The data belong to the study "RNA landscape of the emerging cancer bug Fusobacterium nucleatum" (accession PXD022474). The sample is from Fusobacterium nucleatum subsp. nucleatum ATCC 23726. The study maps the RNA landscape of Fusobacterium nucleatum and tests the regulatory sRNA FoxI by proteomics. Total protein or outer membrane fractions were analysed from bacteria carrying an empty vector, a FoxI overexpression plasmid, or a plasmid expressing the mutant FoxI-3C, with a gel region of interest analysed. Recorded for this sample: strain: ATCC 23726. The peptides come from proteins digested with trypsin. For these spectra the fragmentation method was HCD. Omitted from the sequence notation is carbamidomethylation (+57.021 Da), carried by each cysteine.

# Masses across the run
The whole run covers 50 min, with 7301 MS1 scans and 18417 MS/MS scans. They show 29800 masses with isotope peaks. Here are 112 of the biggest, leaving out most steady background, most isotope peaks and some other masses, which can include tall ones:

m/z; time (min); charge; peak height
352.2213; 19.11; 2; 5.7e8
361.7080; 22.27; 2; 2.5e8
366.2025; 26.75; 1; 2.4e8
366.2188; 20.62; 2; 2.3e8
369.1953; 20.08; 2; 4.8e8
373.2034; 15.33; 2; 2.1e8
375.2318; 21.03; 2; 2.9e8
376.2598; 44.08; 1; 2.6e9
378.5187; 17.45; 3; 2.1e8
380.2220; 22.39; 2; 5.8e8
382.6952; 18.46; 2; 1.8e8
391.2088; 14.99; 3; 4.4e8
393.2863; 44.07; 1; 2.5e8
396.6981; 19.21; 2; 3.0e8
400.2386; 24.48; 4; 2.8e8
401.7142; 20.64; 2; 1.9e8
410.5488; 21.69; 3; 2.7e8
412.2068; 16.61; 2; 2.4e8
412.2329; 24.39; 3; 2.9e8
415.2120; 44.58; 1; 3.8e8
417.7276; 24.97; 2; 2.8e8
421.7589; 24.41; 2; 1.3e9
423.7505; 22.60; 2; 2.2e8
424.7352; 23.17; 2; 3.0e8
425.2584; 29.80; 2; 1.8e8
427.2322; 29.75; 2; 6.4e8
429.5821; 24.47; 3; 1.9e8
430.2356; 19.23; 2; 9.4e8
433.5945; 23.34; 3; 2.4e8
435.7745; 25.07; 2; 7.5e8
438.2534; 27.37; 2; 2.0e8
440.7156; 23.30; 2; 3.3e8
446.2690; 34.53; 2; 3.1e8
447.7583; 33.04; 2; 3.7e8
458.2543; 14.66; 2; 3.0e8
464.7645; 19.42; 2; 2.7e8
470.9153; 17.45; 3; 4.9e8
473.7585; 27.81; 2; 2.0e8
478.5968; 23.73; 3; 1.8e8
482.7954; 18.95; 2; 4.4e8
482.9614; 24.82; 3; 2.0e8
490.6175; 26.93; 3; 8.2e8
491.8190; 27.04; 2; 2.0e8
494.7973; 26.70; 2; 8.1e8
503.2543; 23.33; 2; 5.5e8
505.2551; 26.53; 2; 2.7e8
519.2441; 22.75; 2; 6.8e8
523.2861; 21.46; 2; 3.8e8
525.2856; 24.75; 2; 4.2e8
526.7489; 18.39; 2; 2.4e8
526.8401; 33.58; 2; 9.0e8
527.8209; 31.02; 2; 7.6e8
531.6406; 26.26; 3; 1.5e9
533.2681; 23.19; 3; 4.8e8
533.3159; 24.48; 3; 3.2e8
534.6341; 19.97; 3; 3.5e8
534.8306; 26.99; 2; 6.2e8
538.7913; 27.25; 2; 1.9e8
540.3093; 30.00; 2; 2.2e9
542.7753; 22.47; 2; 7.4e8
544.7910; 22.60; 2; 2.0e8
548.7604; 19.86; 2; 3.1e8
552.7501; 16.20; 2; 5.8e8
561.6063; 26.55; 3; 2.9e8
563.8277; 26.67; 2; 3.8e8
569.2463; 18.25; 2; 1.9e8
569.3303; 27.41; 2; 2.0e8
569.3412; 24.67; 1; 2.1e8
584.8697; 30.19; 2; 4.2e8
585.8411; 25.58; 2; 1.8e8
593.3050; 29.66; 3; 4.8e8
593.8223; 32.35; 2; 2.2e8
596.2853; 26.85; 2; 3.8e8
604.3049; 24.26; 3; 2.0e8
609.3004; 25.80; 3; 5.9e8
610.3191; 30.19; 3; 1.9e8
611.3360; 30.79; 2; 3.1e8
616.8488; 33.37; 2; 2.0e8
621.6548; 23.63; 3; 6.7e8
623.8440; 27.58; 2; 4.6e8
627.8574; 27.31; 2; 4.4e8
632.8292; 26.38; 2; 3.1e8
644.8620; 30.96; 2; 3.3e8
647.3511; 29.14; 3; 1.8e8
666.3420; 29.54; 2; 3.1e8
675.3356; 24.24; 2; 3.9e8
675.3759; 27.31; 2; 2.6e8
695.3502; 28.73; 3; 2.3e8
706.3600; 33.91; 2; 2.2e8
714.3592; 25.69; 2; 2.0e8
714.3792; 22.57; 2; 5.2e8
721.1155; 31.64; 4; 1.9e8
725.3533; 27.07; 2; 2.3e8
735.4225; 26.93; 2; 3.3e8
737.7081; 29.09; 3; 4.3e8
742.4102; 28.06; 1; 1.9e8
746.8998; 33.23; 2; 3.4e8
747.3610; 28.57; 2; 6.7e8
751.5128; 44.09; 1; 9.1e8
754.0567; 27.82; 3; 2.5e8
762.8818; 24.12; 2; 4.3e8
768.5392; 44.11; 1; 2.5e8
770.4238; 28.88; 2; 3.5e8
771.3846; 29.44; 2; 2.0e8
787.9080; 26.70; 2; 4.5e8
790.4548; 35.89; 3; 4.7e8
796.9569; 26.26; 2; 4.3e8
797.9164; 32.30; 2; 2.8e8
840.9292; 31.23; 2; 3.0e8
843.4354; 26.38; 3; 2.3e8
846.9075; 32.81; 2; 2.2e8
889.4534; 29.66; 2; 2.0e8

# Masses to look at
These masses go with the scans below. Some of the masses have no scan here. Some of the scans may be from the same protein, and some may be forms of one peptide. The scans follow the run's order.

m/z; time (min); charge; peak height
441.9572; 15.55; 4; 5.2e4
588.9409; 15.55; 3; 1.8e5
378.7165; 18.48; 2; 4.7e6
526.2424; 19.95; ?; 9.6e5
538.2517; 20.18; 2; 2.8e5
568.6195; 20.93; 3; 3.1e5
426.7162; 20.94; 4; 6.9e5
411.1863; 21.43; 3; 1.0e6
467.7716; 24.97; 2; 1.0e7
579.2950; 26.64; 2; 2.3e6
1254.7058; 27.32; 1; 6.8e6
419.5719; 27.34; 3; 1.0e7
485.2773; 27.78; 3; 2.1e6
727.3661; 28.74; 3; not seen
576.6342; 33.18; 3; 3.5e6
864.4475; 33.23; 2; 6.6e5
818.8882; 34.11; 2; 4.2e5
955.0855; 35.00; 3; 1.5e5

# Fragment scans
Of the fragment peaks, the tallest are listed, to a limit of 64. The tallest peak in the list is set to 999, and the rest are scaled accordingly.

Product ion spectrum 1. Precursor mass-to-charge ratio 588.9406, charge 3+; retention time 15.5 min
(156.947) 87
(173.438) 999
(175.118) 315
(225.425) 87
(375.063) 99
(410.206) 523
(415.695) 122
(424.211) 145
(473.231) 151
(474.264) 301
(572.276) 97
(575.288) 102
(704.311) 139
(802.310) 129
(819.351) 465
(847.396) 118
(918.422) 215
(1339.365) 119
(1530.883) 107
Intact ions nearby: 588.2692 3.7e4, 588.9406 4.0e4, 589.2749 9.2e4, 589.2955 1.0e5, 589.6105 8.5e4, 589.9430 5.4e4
Peak identities:
575.288: y5
704.311: y6
819.351: y7
918.422: y8
847.396: b7
424.211: b7++
802.310: y7-NH3
415.695: b7-NH3++
Candidate: M[Oxidation]KKDDNVVDEENQGK
Reliability: very likely
Also possible: none close

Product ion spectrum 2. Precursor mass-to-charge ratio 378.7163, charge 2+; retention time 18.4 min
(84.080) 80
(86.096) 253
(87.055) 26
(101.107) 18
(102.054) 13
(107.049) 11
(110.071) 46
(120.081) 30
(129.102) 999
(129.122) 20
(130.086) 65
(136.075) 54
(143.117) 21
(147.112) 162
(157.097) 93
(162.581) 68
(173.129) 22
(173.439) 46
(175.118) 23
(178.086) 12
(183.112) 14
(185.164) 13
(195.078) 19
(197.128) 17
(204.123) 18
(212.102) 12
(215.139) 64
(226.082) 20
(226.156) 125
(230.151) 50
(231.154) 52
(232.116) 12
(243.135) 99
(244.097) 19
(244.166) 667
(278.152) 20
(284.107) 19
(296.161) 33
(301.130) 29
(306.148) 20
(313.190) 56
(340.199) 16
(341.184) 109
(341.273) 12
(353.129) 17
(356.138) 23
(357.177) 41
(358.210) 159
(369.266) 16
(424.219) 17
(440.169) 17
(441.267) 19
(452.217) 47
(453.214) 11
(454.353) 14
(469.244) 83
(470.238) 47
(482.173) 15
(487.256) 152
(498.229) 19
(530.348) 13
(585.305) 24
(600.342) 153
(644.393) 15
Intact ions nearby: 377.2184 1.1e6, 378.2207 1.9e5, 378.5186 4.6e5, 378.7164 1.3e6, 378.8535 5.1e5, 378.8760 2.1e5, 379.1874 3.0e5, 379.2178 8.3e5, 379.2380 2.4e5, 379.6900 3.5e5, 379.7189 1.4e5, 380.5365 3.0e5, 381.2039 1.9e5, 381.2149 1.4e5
Peak identities:
147.112: y1
244.166: y2
358.210: y3
487.256: y4
600.342: y5
157.097: b2
130.086: y1-NH3
226.156: y2-H2O
340.199: y3-H2O
341.184: y3-NH3
469.244: y4-H2O
129.102: a2
212.102: internal NP
215.139: internal IE-CO
243.135: internal IE
357.177: internal IEN
84.080: immonium K-NH3
86.096: immonium L/I
87.055: immonium N
101.107: immonium K
102.054: immonium E
Candidate: GVIENPK
Reliability: likely
Also possible: GVLENPK [long shot]

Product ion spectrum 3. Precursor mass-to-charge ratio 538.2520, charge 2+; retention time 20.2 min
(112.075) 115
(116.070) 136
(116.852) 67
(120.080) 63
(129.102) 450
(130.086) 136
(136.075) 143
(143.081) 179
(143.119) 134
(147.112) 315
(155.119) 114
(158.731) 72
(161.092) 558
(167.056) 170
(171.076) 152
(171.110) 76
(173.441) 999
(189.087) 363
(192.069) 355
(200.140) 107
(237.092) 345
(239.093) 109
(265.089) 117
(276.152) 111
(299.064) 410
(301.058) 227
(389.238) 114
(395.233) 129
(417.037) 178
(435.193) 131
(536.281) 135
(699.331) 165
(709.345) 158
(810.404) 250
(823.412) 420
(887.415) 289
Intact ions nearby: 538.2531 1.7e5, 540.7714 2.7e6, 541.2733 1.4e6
Peak identities:
147.112: y1
276.152: y2
389.238: y3
699.331: y5
887.415: y7
189.087: b2
129.102: y1-H2O
130.086: y1-NH3
823.412: y7-CH4SO
171.076: b2-H2O
161.092: a2
136.075: immonium Y
Candidate: TSSTYM[Oxidation]IEK
Reliability: near certain
Also possible: none close

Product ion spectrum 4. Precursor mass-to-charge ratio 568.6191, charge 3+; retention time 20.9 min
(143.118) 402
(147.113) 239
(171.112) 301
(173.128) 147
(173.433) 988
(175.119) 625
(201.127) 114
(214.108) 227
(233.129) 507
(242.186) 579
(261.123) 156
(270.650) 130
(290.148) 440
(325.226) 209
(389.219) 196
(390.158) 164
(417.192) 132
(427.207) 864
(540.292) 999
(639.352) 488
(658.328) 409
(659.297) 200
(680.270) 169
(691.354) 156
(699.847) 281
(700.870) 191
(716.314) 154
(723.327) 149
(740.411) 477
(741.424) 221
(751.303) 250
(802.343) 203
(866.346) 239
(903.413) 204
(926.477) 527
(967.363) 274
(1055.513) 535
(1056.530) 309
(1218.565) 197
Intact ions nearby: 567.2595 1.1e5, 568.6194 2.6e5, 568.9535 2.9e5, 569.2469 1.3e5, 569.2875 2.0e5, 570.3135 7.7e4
Peak identities:
175.119: y1
290.148: y2
427.207: y3
214.108: y3++
540.292: y4
270.650: y4++
639.352: y5
740.411: y6
926.477: y8
1055.513: y9
1218.565: y10
658.328: y11++
242.186: b2
389.219: b3
723.327: y12-NH3++
325.226: b3-CH4SO
233.129: internal PY-CO
261.123: internal PY
Candidate: LKM[Oxidation]PYEGETVIHDR
Reliability: near certain
Also possible: none close

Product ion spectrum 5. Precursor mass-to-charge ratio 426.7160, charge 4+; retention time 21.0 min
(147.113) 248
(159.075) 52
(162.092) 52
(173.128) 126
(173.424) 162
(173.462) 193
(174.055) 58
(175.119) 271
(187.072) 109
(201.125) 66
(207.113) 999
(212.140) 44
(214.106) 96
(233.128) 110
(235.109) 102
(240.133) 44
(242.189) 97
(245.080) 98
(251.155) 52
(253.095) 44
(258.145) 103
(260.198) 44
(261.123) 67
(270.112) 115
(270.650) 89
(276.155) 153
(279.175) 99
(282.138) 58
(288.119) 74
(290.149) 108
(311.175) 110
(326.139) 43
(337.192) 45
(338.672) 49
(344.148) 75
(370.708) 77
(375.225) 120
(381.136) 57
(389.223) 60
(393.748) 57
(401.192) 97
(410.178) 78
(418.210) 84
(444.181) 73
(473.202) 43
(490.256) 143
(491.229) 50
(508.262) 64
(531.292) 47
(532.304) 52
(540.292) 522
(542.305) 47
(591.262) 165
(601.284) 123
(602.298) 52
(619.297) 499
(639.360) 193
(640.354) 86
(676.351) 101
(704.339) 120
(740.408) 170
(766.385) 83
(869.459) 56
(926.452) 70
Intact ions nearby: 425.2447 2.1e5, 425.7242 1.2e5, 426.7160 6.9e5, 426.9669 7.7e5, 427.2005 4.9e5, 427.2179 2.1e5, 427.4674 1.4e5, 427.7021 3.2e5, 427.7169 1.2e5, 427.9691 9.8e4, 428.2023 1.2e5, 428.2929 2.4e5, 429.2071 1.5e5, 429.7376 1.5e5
Same neutral mass as scan 4, in a different charge state and at about the same time. The peaks in common include that scan's b3, y1, y2, y3++, y4, y4++, y5 and y6.
Peak identities:
175.119: y1
290.149: y2
214.106: y3++
540.292: y4
270.650: y4++
639.360: y5
740.408: y6
370.708: y6++
869.459: y7
926.452: y8
242.189: b2
389.223: b3
418.210: b7++
410.178: y3-NH3
311.175: y5-H2O++
601.284: y10-NH3++
270.112: internal GET-H2O
288.119: internal GET
Candidate: LKM[Oxidation]PYEGETVIHDR
Reliability: near certain
Also possible: none close

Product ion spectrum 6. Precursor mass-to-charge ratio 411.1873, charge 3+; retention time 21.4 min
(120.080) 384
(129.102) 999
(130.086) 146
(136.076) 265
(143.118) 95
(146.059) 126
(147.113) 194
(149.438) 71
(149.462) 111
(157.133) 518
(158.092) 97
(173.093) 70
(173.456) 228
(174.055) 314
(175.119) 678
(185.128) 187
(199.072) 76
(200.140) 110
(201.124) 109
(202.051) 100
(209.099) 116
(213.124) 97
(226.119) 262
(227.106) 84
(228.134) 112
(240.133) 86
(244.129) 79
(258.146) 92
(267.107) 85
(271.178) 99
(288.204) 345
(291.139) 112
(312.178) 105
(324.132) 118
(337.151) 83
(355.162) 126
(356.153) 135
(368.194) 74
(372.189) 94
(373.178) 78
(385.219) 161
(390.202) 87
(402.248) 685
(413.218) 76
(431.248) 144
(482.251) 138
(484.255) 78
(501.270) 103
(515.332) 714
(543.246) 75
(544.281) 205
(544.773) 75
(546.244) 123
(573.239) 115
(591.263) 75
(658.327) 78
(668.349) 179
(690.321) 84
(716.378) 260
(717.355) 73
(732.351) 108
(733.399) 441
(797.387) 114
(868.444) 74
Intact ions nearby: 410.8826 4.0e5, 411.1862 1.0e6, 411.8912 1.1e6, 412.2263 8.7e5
Peak identities: no assignments
Candidate: no reliable match

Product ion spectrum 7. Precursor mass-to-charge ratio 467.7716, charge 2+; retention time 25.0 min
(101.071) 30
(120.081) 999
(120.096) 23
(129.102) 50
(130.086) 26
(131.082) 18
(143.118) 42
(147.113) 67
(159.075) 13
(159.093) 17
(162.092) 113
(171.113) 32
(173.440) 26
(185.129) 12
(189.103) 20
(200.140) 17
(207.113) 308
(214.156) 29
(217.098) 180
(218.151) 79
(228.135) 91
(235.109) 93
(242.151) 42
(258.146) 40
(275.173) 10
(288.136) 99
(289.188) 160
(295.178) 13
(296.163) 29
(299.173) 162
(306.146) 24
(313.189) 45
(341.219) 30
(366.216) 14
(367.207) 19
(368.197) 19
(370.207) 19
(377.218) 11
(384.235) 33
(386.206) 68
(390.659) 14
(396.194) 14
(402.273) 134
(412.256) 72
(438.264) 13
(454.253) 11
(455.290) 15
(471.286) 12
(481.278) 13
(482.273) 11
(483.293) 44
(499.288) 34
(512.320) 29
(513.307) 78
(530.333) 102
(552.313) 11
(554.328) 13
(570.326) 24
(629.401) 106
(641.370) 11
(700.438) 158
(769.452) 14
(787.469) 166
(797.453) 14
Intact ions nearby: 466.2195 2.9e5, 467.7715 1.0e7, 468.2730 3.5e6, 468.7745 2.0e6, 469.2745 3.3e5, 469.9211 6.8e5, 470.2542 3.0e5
Peak identities:
147.113: y1
218.151: y2
289.188: y3
402.273: y4
530.333: y5
629.401: y6
700.438: y7
787.469: y8
235.109: b2
306.146: b3
129.102: y1-H2O
130.086: y1-NH3
200.140: y2-H2O
513.307: y5-NH3
217.098: b2-H2O
288.136: b3-H2O
207.113: a2
131.082: internal SA-CO
143.118: internal AV-CO
159.075: internal SA
171.113: internal AV
185.129: internal IA
214.156: internal QI-CO
228.135: internal VQ
242.151: internal QI
258.146: internal SAV
299.173: internal AVQ
313.189: internal QIA
341.219: internal VQI
386.206: internal SAVQ
412.256: internal AVQI
101.071: immonium Q
120.081: immonium F
Candidate: FSAVQIAAK
Reliability: near certain
Also possible: none close

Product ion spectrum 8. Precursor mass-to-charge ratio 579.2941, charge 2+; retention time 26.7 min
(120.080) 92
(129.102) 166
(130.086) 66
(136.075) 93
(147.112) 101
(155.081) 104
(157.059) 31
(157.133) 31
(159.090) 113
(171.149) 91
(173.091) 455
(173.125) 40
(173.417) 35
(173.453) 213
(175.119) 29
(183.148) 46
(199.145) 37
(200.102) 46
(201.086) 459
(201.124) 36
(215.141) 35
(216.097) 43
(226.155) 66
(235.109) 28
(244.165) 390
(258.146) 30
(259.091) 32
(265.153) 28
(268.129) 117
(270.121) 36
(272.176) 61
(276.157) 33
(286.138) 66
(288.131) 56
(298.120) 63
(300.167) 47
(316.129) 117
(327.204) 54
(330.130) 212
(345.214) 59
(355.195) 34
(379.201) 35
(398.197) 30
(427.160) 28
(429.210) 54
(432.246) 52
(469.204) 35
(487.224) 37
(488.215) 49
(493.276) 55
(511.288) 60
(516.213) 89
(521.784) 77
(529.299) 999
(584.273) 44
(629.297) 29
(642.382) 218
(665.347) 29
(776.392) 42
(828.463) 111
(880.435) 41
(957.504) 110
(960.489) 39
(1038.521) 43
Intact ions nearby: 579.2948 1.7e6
Peak identities:
147.112: y1
244.165: y2
345.214: y3
432.246: y4
529.299: y5
265.153: y5++
642.382: y6
828.463: y7
957.504: y8
201.086: b2
330.130: b3
516.213: b4
629.297: b5
129.102: y1-H2O
130.086: y1-NH3
226.155: y2-H2O
327.204: y3-H2O
511.288: y5-H2O
173.091: a2
488.215: a4
259.091: internal EE
268.129: internal PST-H2O
286.138: internal PST
298.120: internal EW-H2O
316.129: internal EW
159.090: immonium W
Candidate: AEEWIPSTPK
Reliability: near certain
Also possible: none close

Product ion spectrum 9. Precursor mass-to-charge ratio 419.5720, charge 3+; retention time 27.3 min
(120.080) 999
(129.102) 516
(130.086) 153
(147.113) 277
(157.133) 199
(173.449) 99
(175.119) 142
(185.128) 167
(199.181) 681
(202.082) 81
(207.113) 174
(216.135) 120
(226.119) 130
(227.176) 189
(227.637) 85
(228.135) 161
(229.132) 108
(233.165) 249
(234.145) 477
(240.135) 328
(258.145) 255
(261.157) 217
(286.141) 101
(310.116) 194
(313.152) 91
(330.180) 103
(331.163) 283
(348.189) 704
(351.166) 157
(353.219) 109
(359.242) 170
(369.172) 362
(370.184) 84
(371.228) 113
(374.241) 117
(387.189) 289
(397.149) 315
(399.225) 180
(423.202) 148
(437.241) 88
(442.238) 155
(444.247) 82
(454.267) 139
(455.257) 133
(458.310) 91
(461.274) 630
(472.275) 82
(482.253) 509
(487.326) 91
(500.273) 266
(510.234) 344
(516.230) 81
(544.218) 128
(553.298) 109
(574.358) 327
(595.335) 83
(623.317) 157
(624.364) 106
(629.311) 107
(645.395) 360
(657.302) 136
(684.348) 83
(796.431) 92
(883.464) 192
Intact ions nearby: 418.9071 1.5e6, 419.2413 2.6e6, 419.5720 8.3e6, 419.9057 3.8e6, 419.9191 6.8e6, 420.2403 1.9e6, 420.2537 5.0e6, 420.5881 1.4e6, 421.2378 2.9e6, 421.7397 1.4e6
Peak identities:
147.113: y1
261.157: y2
487.326: y4
796.431: y7
227.176: b2
374.241: b3
461.274: b4
883.464: b8
442.238: b8++
129.102: y1-H2O
130.086: y1-NH3
199.181: a2
310.116: internal GDH
330.180: internal LFS-H2O
348.189: internal LFS
397.149: internal SGDH
423.202: internal GDHI
120.080: immonium F
Candidate: ILFSGDHILNK
Reliability: near certain
Also possible: none close

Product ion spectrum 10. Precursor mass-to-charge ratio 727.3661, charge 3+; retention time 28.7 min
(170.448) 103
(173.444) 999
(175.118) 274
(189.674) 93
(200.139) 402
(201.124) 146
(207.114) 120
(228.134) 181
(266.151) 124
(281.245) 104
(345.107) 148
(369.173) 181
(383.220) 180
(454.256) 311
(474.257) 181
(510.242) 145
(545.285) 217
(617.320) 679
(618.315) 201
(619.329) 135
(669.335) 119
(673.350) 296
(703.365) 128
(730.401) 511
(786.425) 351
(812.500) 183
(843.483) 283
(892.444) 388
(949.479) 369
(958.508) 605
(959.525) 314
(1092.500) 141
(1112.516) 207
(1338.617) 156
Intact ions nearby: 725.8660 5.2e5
Peak identities:
175.118: y1
383.220: y3
454.256: y4
617.320: y5
730.401: y6
843.483: y7
958.508: y8
228.134: b2
200.139: a2
Candidate: NLDKVYNM[Oxidation]EVDIIYAAHR
Reliability: very likely
Also possible: none close

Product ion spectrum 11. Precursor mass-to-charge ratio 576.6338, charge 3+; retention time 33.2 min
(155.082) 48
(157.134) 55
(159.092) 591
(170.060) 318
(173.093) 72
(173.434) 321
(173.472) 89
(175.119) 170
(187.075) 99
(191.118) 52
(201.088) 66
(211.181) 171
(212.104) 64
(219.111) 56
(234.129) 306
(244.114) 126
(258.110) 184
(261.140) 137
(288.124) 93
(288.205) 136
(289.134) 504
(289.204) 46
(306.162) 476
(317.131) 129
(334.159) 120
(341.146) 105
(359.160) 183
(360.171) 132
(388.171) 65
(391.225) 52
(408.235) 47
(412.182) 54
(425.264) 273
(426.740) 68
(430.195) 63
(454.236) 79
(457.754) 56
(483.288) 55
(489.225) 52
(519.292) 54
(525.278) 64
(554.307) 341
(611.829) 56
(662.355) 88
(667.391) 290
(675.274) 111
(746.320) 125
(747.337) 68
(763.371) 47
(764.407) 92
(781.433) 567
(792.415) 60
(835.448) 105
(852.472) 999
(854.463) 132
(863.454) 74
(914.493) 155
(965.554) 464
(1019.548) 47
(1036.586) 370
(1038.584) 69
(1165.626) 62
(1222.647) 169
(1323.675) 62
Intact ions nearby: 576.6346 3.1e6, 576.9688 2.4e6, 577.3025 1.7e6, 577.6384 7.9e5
Peak identities:
175.119: y1
288.205: y2
425.264: y3
554.307: y4
667.391: y5
781.433: y6
391.225: y6++
852.472: y7
426.740: y7++
965.554: y8
483.288: y8++
1036.586: y9
1165.626: y10
1222.647: y11
611.829: y11++
662.355: y12++
334.159: b2
408.235: y3-NH3
764.407: y6-NH3
835.448: y7-NH3
306.162: a2
155.082: internal AT-H2O
173.093: internal AT
191.118: internal FA-CO
201.088: internal EA
219.111: internal FA
258.110: internal GEA
359.160: internal ATGE
159.092: immonium W
Candidate: WFATGEALANLEHLR
Reliability: near certain
Also possible: none close

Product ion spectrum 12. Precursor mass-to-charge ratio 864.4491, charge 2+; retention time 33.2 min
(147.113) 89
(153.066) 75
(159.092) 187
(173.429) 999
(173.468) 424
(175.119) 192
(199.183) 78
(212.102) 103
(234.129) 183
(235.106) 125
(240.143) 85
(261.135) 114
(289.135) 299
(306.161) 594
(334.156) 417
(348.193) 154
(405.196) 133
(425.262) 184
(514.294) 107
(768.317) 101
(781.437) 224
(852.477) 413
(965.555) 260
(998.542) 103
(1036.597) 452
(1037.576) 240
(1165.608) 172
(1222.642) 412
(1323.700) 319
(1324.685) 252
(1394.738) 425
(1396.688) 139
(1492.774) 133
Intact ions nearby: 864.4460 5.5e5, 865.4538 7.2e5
The same neutral mass as scan 11, at another charge and at about the same time. The peaks in common include that scan's b2, y1, y3, y6, y7, y8, y9 and y11.
Peak identities:
175.119: y1
425.262: y3
781.437: y6
852.477: y7
965.555: y8
1036.597: y9
1222.642: y11
1323.700: y12
1394.738: y13
334.156: b2
405.196: b3
306.161: a2
159.092: immonium W
Candidate: WFATGEALANLEHLR
Reliability: near certain
Also possible: none close

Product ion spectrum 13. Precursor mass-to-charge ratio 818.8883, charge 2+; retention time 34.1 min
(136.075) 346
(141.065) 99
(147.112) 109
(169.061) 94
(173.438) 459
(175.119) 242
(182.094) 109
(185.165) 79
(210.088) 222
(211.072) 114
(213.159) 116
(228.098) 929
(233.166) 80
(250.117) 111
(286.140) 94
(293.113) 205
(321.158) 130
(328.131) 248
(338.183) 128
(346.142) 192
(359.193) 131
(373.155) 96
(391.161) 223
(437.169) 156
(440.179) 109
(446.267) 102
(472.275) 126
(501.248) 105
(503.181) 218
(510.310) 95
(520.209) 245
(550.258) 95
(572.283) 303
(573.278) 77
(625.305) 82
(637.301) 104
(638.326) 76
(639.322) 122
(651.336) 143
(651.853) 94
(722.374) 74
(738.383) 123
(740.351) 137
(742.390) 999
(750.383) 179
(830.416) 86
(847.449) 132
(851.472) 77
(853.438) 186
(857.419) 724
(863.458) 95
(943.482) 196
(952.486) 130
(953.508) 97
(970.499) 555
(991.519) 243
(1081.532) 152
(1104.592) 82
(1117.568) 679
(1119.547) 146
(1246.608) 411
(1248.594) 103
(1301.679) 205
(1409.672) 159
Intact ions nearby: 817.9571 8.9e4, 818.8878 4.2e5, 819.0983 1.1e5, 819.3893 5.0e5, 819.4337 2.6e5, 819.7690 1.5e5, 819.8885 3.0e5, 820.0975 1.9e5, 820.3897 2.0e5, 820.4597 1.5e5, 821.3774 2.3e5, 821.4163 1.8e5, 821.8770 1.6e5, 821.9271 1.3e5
Peak identities:
175.119: y1
338.183: y2
501.248: y3
572.283: y4
742.390: y6
857.419: y7
970.499: y8
1117.568: y9
1246.608: y10
1409.672: y11
228.098: b2
391.161: b3
520.209: b4
321.158: y2-NH3
952.486: y8-H2O
210.088: b2-H2O
211.072: b2-NH3
373.155: b3-H2O
503.181: b4-NH3
286.140: internal IDG
293.113: internal YE
440.179: internal YEF
136.075: immonium Y
Candidate: [Acetyl]-ANYEFIDGIAYYR
Reliability: likely
Also possible: none close

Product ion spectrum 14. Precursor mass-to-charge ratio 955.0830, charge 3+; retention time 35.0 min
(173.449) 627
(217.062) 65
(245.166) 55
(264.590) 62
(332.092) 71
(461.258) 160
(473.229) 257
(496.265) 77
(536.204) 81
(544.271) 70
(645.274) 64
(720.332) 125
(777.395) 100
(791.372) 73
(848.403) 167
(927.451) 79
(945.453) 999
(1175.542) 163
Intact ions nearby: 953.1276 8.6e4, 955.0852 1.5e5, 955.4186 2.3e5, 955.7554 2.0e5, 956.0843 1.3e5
Peak identities: no assignments
Candidate: no reliable match

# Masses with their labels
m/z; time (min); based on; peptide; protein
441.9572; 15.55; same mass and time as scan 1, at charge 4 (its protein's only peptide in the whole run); M[Oxidation]KKDDNVVDEENQGK; Chloride transporter, ClC family (D5RFL9) (rests on one peptide)
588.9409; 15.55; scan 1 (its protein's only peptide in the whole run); M[Oxidation]KKDDNVVDEENQGK; Chloride transporter, ClC family (D5RFL9) (rests on one peptide)
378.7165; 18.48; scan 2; GVIENPK (I or L uncertain); Metallo-beta-lactamase domain protein (D5REV3)
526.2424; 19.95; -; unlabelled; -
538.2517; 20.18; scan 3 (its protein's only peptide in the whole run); TSSTYM[Oxidation]IEK; murE (rests on one peptide)
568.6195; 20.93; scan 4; LKM[Oxidation]PYEGETVIHDR; gltX
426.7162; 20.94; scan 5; LKM[Oxidation]PYEGETVIHDR; gltX
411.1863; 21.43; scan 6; unlabelled; -
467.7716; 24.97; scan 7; FSAVQIAAK; Metallo-beta-lactamase domain protein (D5REV3)
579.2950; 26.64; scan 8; AEEWIPSTPK; gltX
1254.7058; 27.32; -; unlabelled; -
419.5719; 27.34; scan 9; ILFSGDHILNK; Metallo-beta-lactamase domain protein (D5REV3)
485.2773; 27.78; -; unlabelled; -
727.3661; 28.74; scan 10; NLDKVYNM[Oxidation]EVDIIYAAHR; Metallo-beta-lactamase domain protein (D5REV3)
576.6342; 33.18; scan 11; WFATGEALANLEHLR; Metallo-beta-lactamase domain protein (D5REV3)
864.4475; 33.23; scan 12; WFATGEALANLEHLR; Metallo-beta-lactamase domain protein (D5REV3)
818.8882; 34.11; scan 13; [Acetyl]-ANYEFIDGIAYYR (uncertain); Metallo-beta-lactamase domain protein (D5REV3), if the peptide is right
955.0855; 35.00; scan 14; unlabelled; -

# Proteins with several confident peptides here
- Scans 2, 7, 9, 10, 11 and 12: 5 peptides of Metallo-beta-lactamase domain protein (HMPREF0397_1738, D5REV3). These scans cover residues 183-193, 215-239, 266-274 and 293-307 of its 326 residues. Scan 13 may belong here too.
- Scans 4, 5 and 8: 2 peptides of Glutamate--tRNA ligase (gltX, Q8RDZ8). These scans cover residues 161-174 and 219-228 of its 510 residues.